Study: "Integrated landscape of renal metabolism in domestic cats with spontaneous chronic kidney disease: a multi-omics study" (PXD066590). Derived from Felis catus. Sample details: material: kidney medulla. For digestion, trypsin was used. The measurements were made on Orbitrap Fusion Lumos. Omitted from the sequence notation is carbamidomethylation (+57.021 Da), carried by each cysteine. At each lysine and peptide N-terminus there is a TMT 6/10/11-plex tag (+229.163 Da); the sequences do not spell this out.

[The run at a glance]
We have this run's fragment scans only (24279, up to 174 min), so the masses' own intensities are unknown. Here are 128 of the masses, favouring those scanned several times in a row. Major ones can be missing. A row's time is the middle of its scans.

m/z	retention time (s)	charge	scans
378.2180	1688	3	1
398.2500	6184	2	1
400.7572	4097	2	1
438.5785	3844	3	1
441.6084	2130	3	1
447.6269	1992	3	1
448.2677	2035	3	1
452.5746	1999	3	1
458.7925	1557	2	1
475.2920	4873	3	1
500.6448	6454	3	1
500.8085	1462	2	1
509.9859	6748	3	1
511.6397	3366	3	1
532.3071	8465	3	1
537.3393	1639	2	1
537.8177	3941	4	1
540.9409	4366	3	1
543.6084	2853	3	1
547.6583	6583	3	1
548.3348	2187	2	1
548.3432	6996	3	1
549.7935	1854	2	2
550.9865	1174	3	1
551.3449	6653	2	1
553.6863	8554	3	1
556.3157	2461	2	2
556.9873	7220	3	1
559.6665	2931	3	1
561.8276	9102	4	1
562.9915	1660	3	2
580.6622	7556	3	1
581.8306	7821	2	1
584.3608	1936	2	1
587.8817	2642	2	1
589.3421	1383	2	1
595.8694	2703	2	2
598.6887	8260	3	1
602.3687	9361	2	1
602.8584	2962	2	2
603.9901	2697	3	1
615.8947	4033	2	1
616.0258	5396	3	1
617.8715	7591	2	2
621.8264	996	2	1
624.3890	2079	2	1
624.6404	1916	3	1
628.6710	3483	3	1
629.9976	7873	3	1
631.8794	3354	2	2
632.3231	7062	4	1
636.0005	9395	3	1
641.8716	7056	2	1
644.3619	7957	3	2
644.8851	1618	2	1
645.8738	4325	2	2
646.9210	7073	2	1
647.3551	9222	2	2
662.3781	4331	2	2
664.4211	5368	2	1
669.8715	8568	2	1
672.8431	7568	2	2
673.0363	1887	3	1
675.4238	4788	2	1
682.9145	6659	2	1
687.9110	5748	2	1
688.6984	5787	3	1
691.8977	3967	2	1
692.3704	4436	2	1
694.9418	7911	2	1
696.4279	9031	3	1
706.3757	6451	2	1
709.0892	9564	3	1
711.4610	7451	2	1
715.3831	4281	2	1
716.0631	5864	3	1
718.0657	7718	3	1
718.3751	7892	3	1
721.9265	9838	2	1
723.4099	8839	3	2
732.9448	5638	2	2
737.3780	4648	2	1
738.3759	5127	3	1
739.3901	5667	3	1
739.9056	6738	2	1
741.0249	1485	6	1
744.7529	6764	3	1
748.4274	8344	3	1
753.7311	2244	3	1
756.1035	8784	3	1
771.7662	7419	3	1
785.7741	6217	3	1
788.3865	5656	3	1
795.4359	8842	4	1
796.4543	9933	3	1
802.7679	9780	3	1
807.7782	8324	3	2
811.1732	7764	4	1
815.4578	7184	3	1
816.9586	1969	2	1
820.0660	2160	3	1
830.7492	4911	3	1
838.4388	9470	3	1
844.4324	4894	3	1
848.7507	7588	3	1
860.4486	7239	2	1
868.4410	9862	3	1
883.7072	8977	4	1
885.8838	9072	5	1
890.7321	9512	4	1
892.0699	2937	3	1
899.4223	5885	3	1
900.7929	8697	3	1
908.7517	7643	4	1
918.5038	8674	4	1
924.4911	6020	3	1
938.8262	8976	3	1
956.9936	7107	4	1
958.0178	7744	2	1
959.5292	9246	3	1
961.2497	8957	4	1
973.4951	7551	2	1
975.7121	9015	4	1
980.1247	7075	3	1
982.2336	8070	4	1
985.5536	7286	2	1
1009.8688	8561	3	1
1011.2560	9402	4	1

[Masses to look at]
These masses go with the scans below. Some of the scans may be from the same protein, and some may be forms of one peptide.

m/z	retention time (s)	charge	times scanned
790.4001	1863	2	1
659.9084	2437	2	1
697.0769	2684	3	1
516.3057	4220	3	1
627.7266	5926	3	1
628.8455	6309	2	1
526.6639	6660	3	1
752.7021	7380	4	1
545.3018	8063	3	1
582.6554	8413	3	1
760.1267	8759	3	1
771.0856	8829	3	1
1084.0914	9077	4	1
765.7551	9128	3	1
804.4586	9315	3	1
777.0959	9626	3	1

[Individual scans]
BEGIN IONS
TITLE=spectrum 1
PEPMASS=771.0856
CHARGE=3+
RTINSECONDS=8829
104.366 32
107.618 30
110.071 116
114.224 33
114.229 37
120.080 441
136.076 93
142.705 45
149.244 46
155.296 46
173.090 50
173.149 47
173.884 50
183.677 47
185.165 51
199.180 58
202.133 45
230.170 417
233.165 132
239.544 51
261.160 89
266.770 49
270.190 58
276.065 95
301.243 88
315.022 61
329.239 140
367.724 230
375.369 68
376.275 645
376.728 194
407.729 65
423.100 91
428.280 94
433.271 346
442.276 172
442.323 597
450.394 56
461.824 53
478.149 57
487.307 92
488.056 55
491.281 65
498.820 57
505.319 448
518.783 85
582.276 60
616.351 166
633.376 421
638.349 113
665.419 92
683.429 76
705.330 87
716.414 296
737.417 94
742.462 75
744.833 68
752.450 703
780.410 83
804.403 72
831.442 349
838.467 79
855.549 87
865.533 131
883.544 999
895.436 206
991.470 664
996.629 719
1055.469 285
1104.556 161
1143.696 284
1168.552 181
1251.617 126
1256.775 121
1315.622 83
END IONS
Peaks accounted for:
m/z 376.275: y1 +K
m/z 505.319: y2 +E
m/z 633.376: y3 +Q
m/z 780.410: y4 +M[+15.9949]
m/z 895.436: y5 +D
m/z 1055.469: y6 +C
m/z 1168.552: y7 +L
m/z 1315.622: y8 +F
m/z 329.239: b1 +V
m/z 442.323: b2 +L
m/z 683.429: b5 +PGS
m/z 883.544: b7 +SI
m/z 996.629: b8 +L
m/z 1143.696: b9 +F
m/z 1256.775: b10 +L
m/z 487.307: y2-H2O
m/z 616.351: y3-NH3
m/z 716.414: y4-CH4SO
m/z 831.442: y5-CH4SO
m/z 991.470: y6-CH4SO
m/z 1104.556: y7-CH4SO
m/z 1251.617: y8-CH4SO
m/z 665.419: b5-H2O
m/z 752.450: b6-H2O
m/z 865.533: b7-H2O
m/z 301.243: a1
m/z 855.549: a7
m/z 233.165: int LF-CO
m/z 261.160: int LF
m/z 276.065: int CD
m/z 423.100: int CDM[+15.9949]
m/z 120.080: imm. F
m/z 230.170: intact tag
Suggested sequence: VLPGSSILFLCDM[+15.9949]QEK [almost certain, 99%]

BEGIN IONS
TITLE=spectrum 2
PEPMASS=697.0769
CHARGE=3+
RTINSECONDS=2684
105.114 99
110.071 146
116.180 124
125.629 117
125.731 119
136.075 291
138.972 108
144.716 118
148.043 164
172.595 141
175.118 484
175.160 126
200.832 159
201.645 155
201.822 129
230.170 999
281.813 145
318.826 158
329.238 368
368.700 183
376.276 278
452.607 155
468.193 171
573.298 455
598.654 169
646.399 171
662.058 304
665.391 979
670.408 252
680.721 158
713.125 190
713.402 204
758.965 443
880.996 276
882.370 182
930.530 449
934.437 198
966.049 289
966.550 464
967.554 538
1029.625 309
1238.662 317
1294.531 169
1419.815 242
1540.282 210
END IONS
Peaks accounted for:
m/z 175.118: y1 +R
m/z 573.298: y5
m/z 1029.625: y7 +VK
m/z 1419.815: y10 +YQV
m/z 880.996: y13++ +VNQ
m/z 329.238: b1 +V
m/z 670.408: b4 +VNQ
m/z 758.965: b9++
m/z 136.075: imm. Y
m/z 230.170: intact tag
Suggested sequence: VVNQYQVVKPTAER [highly likely, 90%]

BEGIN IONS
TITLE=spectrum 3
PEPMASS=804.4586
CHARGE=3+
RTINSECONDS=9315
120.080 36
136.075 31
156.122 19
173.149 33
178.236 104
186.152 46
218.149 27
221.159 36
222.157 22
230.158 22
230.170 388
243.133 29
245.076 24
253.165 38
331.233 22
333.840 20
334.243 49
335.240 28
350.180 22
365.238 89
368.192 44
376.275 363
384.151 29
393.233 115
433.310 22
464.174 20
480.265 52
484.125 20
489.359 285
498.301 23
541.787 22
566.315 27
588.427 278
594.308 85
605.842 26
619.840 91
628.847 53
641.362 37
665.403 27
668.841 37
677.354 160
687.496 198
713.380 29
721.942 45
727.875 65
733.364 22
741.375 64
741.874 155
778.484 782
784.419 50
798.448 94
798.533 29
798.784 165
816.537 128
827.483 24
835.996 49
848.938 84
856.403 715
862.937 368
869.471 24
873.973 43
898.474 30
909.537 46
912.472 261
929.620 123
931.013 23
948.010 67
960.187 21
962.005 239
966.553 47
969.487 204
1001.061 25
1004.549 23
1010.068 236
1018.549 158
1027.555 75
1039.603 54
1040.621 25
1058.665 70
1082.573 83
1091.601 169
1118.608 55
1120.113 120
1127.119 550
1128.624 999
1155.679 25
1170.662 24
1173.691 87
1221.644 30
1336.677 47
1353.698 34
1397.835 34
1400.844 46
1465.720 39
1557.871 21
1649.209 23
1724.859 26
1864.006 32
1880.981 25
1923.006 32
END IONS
Peaks accounted for:
m/z 376.275: y1 +K
m/z 489.359: y2 +L
m/z 588.427: y3 +V
m/z 687.496: y4 +V
m/z 816.537: y5 +E
m/z 929.620: y6 +L
m/z 1058.665: y7 +E
m/z 1173.691: y8 +D
m/z 665.403: y9++ +R
m/z 721.942: y10++ +L
m/z 778.484: y11++ +I
m/z 835.996: y12++ +D
m/z 909.537: y13++ +F
m/z 966.553: y14++ +N
m/z 1010.068: y15++ +S
m/z 393.233: b1 +Y
m/z 480.265: b2 +S
m/z 594.308: b3 +N
m/z 741.375: b4 +F
m/z 856.403: b5 +D
m/z 969.487: b6 +I
m/z 1082.573: b7 +L
m/z 619.840: b8++ +R
m/z 1353.698: b9 +D
m/z 677.354: b9++
m/z 741.874: b10++ +E
m/z 1724.859: b12 +LE
m/z 862.937: b12++
m/z 912.472: b13++ +V
m/z 1923.006: b14 +V
m/z 962.005: b14++
m/z 1018.549: b15++ +L
m/z 798.533: y5-H2O
m/z 1155.679: y8-H2O
m/z 827.483: y12-NH3++
m/z 1001.061: y15-H2O++
m/z 1221.644: b8-NH3
m/z 1336.677: b9-NH3
m/z 668.841: b9-NH3++
m/z 1465.720: b10-NH3
m/z 733.364: b10-NH3++
m/z 365.238: a1
m/z 566.315: a3
m/z 713.380: a4
m/z 798.448: precursor-H2O+++
m/z 798.784: precursor-NH3+++
m/z 243.133: int EL
m/z 245.076: int DE
m/z 464.174: int SNFD
m/z 498.301: int DILR
m/z 120.080: imm. F
m/z 136.075: imm. Y
m/z 230.170: intact tag
Suggested sequence: YSNFDILRDELEVVLK [almost certain, 99%]

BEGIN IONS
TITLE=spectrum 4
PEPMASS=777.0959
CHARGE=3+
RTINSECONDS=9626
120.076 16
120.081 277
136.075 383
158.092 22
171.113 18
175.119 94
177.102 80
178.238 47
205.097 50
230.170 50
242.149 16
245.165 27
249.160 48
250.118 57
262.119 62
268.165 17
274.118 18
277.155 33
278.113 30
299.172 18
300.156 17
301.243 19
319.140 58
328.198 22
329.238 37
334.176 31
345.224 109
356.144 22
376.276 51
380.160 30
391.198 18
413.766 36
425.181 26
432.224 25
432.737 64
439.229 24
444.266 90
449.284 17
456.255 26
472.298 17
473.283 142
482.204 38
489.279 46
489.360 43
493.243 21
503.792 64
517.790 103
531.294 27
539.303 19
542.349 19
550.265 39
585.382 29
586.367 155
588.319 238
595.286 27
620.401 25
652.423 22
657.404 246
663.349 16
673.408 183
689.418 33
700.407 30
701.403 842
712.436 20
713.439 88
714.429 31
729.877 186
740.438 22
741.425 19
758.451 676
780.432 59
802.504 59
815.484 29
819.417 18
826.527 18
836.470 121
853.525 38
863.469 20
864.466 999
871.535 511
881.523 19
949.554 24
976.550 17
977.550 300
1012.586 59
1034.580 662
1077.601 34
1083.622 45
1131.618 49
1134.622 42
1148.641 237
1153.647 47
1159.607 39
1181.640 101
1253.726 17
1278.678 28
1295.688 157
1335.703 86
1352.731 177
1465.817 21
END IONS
Peaks accounted for:
m/z 175.119: y1 +R
m/z 345.224: y3 +GL
m/z 473.283: y4 +Q
m/z 586.367: y5 +I
m/z 657.404: y6 +A
m/z 758.451: y7 +T
m/z 871.535: y8 +L
m/z 1148.641: y10 +NY
m/z 1352.731: y12 +GF
m/z 1465.817: y13 +L
m/z 329.238: b1 +V
m/z 444.266: b2 +D
m/z 531.294: b3 +S
m/z 588.319: b4 +G
m/z 701.403: b5 +L
m/z 864.466: b6 +Y
m/z 977.550: b7 +L
m/z 1034.580: b8 +G
m/z 1181.640: b9 +F
m/z 1295.688: b10 +N
m/z 158.092: y1-NH3
m/z 328.198: y3-NH3
m/z 456.255: y4-NH3
m/z 740.438: y7-H2O
m/z 741.425: y7-NH3
m/z 853.525: y8-H2O
m/z 1131.618: y10-NH3
m/z 1335.703: y12-NH3
m/z 301.243: a1
m/z 673.408: a5
m/z 836.470: a6
m/z 949.554: a7
m/z 1153.647: a9
m/z 171.113: int GL
m/z 177.102: int GF-CO
m/z 205.097: int GF
m/z 242.149: int IQ
m/z 249.160: int LY-CO
m/z 250.118: int NY-CO
m/z 262.119: int FN
m/z 277.155: int LY
m/z 278.113: int NY
m/z 299.172: int IQG
m/z 319.140: int GFN
m/z 334.176: int GLY
m/z 391.198: int NYL
m/z 425.181: int FNY
m/z 432.224: int LGFN
m/z 482.204: int GFNY
m/z 120.081: imm. F
m/z 136.075: imm. Y
m/z 230.170: intact tag
Suggested sequence: VDSGLYLGFNYLTAIQGLR [almost certain, 99%]
Probable co-eluting peptide: AIQFLPEEPFLYYLK, 3+, precursor 777.11. Ions: y1 376.276, y2 489.360, b3 542.349, y3 652.423, b4 689.418, b5 802.504, y4 815.484

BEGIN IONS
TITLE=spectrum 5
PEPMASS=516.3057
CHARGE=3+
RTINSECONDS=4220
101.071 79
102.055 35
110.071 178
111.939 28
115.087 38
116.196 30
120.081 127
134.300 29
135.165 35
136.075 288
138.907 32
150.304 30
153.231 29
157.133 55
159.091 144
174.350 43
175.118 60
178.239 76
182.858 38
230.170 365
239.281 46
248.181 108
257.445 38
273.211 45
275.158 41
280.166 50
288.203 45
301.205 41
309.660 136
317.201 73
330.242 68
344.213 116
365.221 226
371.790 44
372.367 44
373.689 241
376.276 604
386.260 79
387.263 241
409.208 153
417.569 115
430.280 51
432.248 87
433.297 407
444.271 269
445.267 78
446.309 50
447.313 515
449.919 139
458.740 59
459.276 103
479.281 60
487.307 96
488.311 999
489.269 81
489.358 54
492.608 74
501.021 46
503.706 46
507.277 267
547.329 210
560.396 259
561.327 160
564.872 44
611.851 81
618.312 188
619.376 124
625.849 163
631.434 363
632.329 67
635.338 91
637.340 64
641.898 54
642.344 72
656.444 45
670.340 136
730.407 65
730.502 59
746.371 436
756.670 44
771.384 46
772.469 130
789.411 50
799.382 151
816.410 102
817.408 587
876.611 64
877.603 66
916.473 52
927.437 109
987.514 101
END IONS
Peaks accounted for:
m/z 376.276: y1 +K
m/z 447.313: y2 +A
m/z 560.396: y3 +L
m/z 631.434: y4 +A
m/z 730.502: y5 +V
m/z 301.205: b1 +A
m/z 432.248: b2 +M
m/z 489.269: b3 +G
m/z 618.312: b4 +E
m/z 746.371: b5 +Q
m/z 817.408: b6 +A
m/z 916.473: b7 +V
m/z 987.514: b8 +A
m/z 273.211: a1
m/z 789.411: a6
m/z 101.071: imm. Q
m/z 102.055: imm. E
m/z 230.170: intact tag
Suggested sequence: AMGEQAVALAK [almost certain, 99%]
Probable co-eluting peptide: NYYEQWGK, 3+, precursor 515.94. Ions: y2 433.297, b2 507.277, y3 619.376, b3 670.340, b4 799.382, b5 927.437

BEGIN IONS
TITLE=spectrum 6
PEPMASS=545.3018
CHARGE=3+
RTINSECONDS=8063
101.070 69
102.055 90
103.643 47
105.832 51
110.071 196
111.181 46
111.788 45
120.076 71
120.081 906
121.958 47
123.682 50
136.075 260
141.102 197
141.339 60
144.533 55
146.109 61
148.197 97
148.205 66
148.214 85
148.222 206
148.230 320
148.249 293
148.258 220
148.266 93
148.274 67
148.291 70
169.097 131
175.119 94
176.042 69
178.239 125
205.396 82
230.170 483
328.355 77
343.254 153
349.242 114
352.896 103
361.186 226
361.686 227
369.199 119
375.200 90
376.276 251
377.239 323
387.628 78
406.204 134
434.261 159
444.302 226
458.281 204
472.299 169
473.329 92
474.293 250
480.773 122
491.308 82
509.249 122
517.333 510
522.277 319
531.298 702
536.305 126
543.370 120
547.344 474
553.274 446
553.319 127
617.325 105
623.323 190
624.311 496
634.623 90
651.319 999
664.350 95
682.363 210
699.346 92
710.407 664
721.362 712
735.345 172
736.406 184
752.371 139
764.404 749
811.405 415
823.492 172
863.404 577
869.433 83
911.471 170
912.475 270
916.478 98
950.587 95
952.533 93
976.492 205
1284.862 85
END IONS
Peaks accounted for:
m/z 175.119: y1 +R
m/z 369.199: y3 +HG
m/z 553.319: y5 +AL
m/z 682.363: y6 +E
m/z 811.405: y7 +E
m/z 406.204: y7++
m/z 377.239: b1 +F
m/z 434.261: b2 +G
m/z 547.344: b3 +L
m/z 710.407: b4 +Y
m/z 823.492: b5 +I
m/z 952.533: b6 +E
m/z 664.350: y6-H2O
m/z 349.242: a1
m/z 102.055: imm. E
m/z 110.071: imm. H
m/z 120.081: imm. F
m/z 136.075: imm. Y
m/z 230.170: intact tag
Suggested sequence: FGLYIEEALHGR [almost certain, 99%]

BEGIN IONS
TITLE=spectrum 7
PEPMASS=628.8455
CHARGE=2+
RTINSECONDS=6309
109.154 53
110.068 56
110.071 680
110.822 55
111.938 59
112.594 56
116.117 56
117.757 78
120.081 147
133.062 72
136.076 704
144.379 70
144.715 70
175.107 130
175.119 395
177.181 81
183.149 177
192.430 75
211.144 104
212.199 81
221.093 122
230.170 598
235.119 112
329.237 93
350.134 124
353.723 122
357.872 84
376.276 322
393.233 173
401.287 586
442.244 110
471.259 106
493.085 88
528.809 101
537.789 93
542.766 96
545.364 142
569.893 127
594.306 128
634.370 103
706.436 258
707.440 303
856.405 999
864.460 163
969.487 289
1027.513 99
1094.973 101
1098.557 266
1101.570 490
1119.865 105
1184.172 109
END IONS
Against scan 3, the neutral mass is about 1154.68 Da lighter. The peaks in common include that scan's b1, b3, b5 and b6.
Peaks accounted for:
m/z 175.119: y1 +R
m/z 401.287: y3 +IL
m/z 864.460: y7
m/z 393.233: b1 +Y
m/z 594.306: b3 +SN
m/z 856.405: b5 +FD
m/z 969.487: b6 +I
m/z 120.081: imm. F
m/z 136.076: imm. Y
m/z 230.170: intact tag
Suggested sequence: YSNFDILR [highly likely, 90%]

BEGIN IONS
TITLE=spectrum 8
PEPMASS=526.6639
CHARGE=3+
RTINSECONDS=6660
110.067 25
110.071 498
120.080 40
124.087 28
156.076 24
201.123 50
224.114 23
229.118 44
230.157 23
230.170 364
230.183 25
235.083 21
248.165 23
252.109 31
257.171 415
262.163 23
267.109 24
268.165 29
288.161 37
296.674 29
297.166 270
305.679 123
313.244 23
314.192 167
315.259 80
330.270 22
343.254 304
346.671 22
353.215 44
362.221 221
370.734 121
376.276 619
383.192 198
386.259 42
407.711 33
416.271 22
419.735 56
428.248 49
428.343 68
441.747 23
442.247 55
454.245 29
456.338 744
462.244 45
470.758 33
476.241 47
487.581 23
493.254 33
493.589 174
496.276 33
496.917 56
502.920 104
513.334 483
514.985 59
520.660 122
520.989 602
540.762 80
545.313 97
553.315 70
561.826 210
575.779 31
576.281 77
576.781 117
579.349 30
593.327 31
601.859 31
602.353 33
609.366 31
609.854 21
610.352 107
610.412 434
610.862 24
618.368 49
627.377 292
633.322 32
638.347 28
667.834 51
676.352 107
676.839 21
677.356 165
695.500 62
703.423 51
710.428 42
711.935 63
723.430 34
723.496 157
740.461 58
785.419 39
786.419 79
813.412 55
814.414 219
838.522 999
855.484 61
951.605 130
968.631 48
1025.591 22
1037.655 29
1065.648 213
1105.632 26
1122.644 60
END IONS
Peaks accounted for:
m/z 376.276: y1 +K
m/z 513.334: y2 +H
m/z 257.171: y2++
m/z 627.377: y3 +N
m/z 314.192: y3++
m/z 740.461: y4 +L
m/z 370.734: y4++
m/z 855.484: y5 +D
m/z 428.248: y5++
m/z 1025.591: y7 +GL
m/z 1122.644: y8 +P
m/z 561.826: y8++
m/z 618.368: y9++ +L
m/z 343.254: b1 +L
m/z 456.338: b2 +L
m/z 610.412: b4 +PG
m/z 723.496: b5 +L
m/z 838.522: b6 +D
m/z 951.605: b7 +L
m/z 1065.648: b8 +N
m/z 601.859: b9++ +H
m/z 610.352: y3-NH3
m/z 305.679: y3-NH3++
m/z 723.430: y4-NH3
m/z 362.221: y4-NH3++
m/z 419.735: y5-NH3++
m/z 553.315: y8-NH3++
m/z 609.366: y9-H2O++
m/z 609.854: y9-NH3++
m/z 315.259: a1
m/z 428.343: a2
m/z 695.500: a5
m/z 1037.655: a8
m/z 520.660: precursor-H2O+++
m/z 520.989: precursor-NH3+++
m/z 201.123: int LD-CO
m/z 224.114: int NH-CO
m/z 229.118: int LD
m/z 252.109: int NH
m/z 268.165: int LPG
m/z 383.192: int PGLD
m/z 496.276: int PGLDL
m/z 110.071: imm. H
m/z 230.170: intact tag
Suggested sequence: LLPGLDLNHK [almost certain, 99%]

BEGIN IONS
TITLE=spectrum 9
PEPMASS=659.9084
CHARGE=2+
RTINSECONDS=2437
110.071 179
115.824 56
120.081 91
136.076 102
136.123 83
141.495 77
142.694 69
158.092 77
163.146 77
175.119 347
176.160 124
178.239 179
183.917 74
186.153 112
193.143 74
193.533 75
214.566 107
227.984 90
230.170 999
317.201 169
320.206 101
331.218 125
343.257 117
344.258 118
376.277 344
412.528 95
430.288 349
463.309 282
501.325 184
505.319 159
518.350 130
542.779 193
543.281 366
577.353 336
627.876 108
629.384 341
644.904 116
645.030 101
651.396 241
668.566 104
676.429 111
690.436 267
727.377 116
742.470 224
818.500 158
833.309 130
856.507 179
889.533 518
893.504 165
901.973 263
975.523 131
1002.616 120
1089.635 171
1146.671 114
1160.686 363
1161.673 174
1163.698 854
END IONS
Peaks accounted for:
m/z 376.277: y1 +K
m/z 463.309: y2 +S
m/z 577.353: y3 +N
m/z 690.436: y4 +L
m/z 818.500: y5 +Q
m/z 889.533: y6 +A
m/z 1002.616: y7 +I
m/z 317.201: b1 +S
m/z 430.288: b2 +I
m/z 501.325: b3 +A
m/z 629.384: b4 +Q
m/z 742.470: b5 +L
m/z 856.507: b6 +N
m/z 651.396: precursor-NH3++
m/z 230.170: intact tag
Suggested sequence: SIAQLNSK [almost certain, 99%]

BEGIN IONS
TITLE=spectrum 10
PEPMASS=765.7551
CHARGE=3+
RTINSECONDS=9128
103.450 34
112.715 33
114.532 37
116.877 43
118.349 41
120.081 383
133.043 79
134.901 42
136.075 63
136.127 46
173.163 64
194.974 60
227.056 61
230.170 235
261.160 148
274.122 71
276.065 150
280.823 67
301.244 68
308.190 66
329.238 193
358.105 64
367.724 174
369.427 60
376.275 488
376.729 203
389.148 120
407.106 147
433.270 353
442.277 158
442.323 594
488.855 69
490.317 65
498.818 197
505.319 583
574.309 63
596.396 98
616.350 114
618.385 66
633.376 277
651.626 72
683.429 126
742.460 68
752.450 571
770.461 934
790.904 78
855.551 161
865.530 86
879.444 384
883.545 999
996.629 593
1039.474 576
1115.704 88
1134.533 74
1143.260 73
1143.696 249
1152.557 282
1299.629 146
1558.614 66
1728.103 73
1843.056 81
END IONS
Against scan 1, the neutral mass is about 15.99 Da lighter. Recurring here: scan 1's b2, b5, b7, b8, b9, y1, y2 and y3. Moved by the same mass: scan 1's y5 to 879.444, y6 to 1039.474, y7 to 1152.557, y8 to 1299.629.
Peaks accounted for:
m/z 376.275: y1 +K
m/z 505.319: y2 +E
m/z 633.376: y3 +Q
m/z 879.444: y5 +DM
m/z 1039.474: y6 +C
m/z 1152.557: y7 +L
m/z 1299.629: y8 +F
m/z 329.238: b1 +V
m/z 442.323: b2 +L
m/z 596.396: b4 +PG
m/z 683.429: b5 +S
m/z 770.461: b6 +S
m/z 883.545: b7 +I
m/z 996.629: b8 +L
m/z 1143.696: b9 +F
m/z 616.350: y3-NH3
m/z 308.190: y3-H2O++
m/z 752.450: b6-H2O
m/z 865.530: b7-H2O
m/z 301.244: a1
m/z 855.551: a7
m/z 1115.704: a9
m/z 261.160: int LF
m/z 274.122: int LC
m/z 276.065: int CD
m/z 389.148: int LCD
m/z 407.106: int CDM
m/z 120.081: imm. F
m/z 133.043: imm. C(cam)
m/z 230.170: intact tag
Suggested sequence: VLPGSSILFLCDMQEK [almost certain, 99%]

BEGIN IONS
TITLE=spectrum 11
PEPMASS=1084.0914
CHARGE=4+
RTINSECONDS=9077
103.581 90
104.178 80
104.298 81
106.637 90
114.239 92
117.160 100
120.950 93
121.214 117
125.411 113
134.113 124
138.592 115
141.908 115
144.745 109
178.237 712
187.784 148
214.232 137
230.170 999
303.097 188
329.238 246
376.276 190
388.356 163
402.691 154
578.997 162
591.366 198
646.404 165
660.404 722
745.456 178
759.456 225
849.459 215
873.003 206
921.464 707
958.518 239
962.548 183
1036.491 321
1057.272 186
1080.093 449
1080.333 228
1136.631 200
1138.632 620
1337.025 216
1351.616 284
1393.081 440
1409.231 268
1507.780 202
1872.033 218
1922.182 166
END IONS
Peaks accounted for:
m/z 376.276: y1 +K
m/z 921.464: y6
m/z 1036.491: y7 +N[+0.9840]
m/z 1351.616: y9 +WE
m/z 1507.780: y22++
m/z 329.238: b1 +V
m/z 591.366: b3 +YV
m/z 849.459: b5 +EE
m/z 962.548: b6 +L
m/z 660.404: b7++ +K
m/z 759.456: b9++ +PT
m/z 958.518: b13++
m/z 1080.093: y14-NH3++
m/z 230.170: intact tag
Suggested sequence: VYVEELKPTPEGDLEILLQKWEN[+0.9840]GECAQK [highly likely, 90%]

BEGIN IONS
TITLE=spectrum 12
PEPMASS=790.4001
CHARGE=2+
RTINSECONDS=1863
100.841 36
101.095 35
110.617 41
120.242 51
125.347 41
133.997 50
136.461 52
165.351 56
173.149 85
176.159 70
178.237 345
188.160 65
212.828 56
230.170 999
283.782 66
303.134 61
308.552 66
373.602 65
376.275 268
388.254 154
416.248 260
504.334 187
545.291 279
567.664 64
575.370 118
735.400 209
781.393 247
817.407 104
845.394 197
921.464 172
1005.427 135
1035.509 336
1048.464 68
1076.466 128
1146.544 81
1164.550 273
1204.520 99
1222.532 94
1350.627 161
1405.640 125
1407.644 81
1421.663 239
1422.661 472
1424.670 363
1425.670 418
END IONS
Peaks accounted for:
m/z 376.275: y1 +K
m/z 504.334: y2 +Q
m/z 575.370: y3 +A
m/z 735.400: y4 +C
m/z 921.464: y6 +GE
m/z 1035.509: y7 +N
m/z 1164.550: y8 +E
m/z 416.248: b1 +W
m/z 545.291: b2 +E
m/z 845.394: b5 +NGE
m/z 1005.427: b6 +C
m/z 1076.466: b7 +A
m/z 1204.520: b8 +Q
m/z 1146.544: y8-H2O
m/z 388.254: a1
m/z 817.407: a5
m/z 1048.464: a7
m/z 781.393: precursor-H2O++
m/z 230.170: intact tag
Suggested sequence: WENGECAQK [almost certain, 99%]

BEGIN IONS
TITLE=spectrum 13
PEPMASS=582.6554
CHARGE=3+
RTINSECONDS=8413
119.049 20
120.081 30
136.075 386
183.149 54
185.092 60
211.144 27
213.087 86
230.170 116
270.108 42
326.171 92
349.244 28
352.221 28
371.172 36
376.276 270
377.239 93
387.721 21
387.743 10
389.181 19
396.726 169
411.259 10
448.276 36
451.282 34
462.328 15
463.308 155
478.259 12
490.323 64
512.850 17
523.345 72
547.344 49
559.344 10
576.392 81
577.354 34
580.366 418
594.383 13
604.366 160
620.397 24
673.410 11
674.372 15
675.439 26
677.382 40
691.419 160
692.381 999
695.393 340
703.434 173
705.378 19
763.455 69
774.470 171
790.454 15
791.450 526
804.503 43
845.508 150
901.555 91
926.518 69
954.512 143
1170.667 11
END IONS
Peaks accounted for:
m/z 376.276: y1 +K
m/z 523.345: y2 +F
m/z 580.366: y3 +G
m/z 695.393: y4 +D
m/z 396.726: y5++ +P
m/z 478.259: y6++ +Y
m/z 377.239: b1 +F
m/z 490.323: b2 +L
m/z 577.354: b3 +S
m/z 692.381: b4 +D
m/z 791.450: b5 +V
m/z 954.512: b6 +Y
m/z 677.382: y4-H2O
m/z 387.721: y5-H2O++
m/z 559.344: b3-H2O
m/z 674.372: b4-H2O
m/z 349.244: a1
m/z 462.328: a2
m/z 763.455: a5
m/z 926.518: a6
m/z 185.092: int PD-CO
m/z 213.087: int PD
m/z 270.108: int PDG
m/z 120.081: imm. F
m/z 136.075: imm. Y
m/z 230.170: intact tag
Suggested sequence: FLSDVYPDGFK [almost certain, 99%]

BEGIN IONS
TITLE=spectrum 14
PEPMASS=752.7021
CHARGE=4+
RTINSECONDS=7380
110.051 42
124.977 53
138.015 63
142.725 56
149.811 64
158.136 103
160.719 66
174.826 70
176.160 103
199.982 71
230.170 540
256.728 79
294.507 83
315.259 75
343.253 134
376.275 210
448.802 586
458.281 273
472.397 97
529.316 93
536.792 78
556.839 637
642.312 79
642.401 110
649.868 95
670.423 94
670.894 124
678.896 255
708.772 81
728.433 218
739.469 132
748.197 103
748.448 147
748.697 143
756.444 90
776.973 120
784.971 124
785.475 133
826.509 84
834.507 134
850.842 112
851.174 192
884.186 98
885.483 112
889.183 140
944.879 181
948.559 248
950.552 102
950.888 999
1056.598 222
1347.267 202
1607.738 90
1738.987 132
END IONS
Peaks accounted for:
m/z 376.275: y1 +K
m/z 448.802: y3++ +YK
m/z 556.839: y5++ +TD
m/z 670.894: y7++ +LD
m/z 776.973: y9++ +LV
m/z 826.509: y10++ +V
m/z 670.423: y11+++ +K
m/z 850.842: y16+++
m/z 889.183: y17+++ +D
m/z 343.253: b1 +I
m/z 458.281: b2 +D
m/z 529.316: b3 +A
m/z 642.401: b4 +L
m/z 756.444: b5 +N
m/z 885.483: b6 +E
m/z 678.896: b8++ +NK
m/z 728.433: b9++ +V
m/z 784.971: b10++ +L
m/z 834.507: b11++ +V
m/z 948.559: b13++ +LD
m/z 1056.598: b15++ +TD
m/z 315.259: a1
m/z 748.197: precursor-H2O++++
m/z 748.448: precursor-NH3++++
m/z 230.170: intact tag
m/z 748.697: precursor-NH3++++ 13C
m/z 785.475: b10++ 13C
m/z 851.174: y16+++ 13C
Suggested sequence: IDALNENKVLVLDTDYKK [almost certain, 99%]

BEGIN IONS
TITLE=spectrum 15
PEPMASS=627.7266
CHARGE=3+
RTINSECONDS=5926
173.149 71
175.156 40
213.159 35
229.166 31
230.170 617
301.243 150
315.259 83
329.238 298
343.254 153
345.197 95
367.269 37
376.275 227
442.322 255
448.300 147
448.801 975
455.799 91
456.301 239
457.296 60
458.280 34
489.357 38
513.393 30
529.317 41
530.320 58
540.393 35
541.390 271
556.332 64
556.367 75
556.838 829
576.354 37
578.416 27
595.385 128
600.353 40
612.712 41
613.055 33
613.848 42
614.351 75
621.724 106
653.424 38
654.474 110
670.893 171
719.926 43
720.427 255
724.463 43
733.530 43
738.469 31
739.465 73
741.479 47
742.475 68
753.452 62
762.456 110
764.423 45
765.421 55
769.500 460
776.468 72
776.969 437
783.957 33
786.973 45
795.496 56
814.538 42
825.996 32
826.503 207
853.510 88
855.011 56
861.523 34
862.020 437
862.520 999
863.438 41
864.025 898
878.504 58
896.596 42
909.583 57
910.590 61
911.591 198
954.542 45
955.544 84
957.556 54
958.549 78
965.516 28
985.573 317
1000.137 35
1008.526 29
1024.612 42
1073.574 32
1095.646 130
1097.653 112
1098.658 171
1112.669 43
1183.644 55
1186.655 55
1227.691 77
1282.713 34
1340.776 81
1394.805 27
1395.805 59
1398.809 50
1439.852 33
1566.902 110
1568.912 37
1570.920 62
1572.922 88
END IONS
Against scan 14, the neutral mass is about 1126.62 Da lighter. Recurring here: scan 14's y1, y3++, y5++, y7++ and y9++.
Peaks accounted for:
m/z 376.275: y1 +K
m/z 733.530: y2 +K
m/z 367.269: y2++
m/z 896.596: y3 +Y
m/z 448.801: y3++
m/z 1112.669: y5 +TD
m/z 556.838: y5++
m/z 1227.691: y6 +D
m/z 614.351: y6++
m/z 1340.776: y7 +L
m/z 670.893: y7++
m/z 1439.852: y8 +V
m/z 720.427: y8++
m/z 776.969: y9++ +L
m/z 329.238: b1 +V
m/z 442.322: b2 +L
m/z 541.390: b3 +V
m/z 654.474: b4 +L
m/z 769.500: b5 +D
m/z 985.573: b7 +TD
m/z 753.452: b9++ +YK
m/z 1095.646: y5-NH3
m/z 301.243: a1
m/z 513.393: a3
m/z 621.724: precursor-H2O+++
m/z 213.159: int LV
m/z 230.170: intact tag
Suggested sequence: VLVLDTDYKK [almost certain, 99%]

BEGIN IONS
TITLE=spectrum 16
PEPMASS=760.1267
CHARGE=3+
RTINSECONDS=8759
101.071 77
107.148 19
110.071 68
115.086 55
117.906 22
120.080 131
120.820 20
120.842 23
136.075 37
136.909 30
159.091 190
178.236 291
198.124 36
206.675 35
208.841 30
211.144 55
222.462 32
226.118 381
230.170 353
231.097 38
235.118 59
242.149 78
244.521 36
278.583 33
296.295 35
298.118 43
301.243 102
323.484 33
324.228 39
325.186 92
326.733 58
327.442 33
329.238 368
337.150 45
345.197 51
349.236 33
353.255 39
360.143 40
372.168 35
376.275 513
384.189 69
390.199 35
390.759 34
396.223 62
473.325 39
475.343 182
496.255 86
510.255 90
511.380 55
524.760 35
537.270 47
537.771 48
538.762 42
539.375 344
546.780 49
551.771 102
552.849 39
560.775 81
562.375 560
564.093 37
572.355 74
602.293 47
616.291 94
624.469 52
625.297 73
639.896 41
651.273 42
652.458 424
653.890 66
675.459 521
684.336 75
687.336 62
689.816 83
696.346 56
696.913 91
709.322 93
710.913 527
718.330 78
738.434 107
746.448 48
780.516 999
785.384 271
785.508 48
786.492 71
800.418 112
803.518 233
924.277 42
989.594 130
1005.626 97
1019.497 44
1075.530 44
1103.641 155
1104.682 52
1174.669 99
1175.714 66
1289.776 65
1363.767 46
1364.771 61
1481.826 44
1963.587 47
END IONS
Peaks accounted for:
m/z 376.275: y1 +K
m/z 475.343: y2 +V
m/z 562.375: y3 +S
m/z 675.459: y4 +L
m/z 803.518: y5 +Q
m/z 989.594: y6 +W
m/z 1103.641: y7 +N
m/z 1174.669: y8 +A
m/z 329.238: b1 +V
m/z 539.375: b3 +PI
m/z 652.458: b4 +I
m/z 780.516: b5 +Q
m/z 1005.626: b7 +PQ
m/z 1289.776: b10 +VAN
m/z 785.508: y5-H2O
m/z 786.492: y5-NH3
m/z 1481.826: y11-NH3
m/z 301.243: a1
m/z 511.380: a3
m/z 198.124: int QP-CO
m/z 211.144: int PI
m/z 226.118: int QP
m/z 242.149: int IQ
m/z 324.228: int PII
m/z 325.186: int PQV
m/z 372.168: int ANW
m/z 396.223: int PQVA
m/z 696.346: int PQVANW
m/z 101.071: imm. Q
m/z 159.091: imm. W
m/z 230.170: intact tag
Suggested sequence: VPIIQPQVANWQLSVK [almost certain, 99%]

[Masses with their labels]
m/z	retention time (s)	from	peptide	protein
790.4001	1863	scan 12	WENGECAQK	LGB of Bos taurus, a contaminant
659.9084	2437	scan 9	SIAQLNSK	MME
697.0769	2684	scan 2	VVNQYQVVKPTAER	USP10
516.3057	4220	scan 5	AMGEQAVALAK	PCCA
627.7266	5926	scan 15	VLVLDTDYKK	LGB of Bos taurus, a contaminant
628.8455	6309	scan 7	YSNFDILR	MME
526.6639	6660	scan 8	LLPGLDLNHK	MME
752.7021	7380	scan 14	IDALNENKVLVLDTDYKK	LGB of Bos taurus, a contaminant
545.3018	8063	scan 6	FGLYIEEALHGR	UGT3A2
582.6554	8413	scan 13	FLSDVYPDGFK	PCCA
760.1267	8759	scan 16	VPIIQPQVANWQLSVK	PCCA
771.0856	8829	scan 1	VLPGSSILFLCDM[+15.9949]QEK	Isochorismatase domain containing 2 (A0ABI7ZZQ1)
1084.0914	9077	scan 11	VYVEELKPTPEGDLEILLQKWEN[+0.9840]GECAQK	LGB of Bos taurus, a contaminant
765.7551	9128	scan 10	VLPGSSILFLCDMQEK	Isochorismatase domain containing 2 (A0ABI7ZZQ1)
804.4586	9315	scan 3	YSNFDILRDELEVVLK	MME
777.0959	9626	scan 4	VDSGLYLGFNYLTAIQGLR	LTF

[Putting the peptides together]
- Scans 3, 7, 8 and 9: 4 peptides of Neprilysin (MME, A0ABI7WS94). These scans cover residues 103-118, 186-193 and 673-682 of its 749 residues.
- Scans 5, 13 and 16: 3 peptides of Propionyl-CoA carboxylase alpha chain, mitochondrial (PCCA, A0ABI7WMA6). These scans cover residues 319-329, 507-517 and 555-570 of its 734 residues.
- Scans 11, 12, 14 and 15: 4 peptides of Beta-lactoglobulin (LGB, P02754, Bos taurus), a common contaminant. These scans cover residues 57-85 and 100-117 of its 178 residues.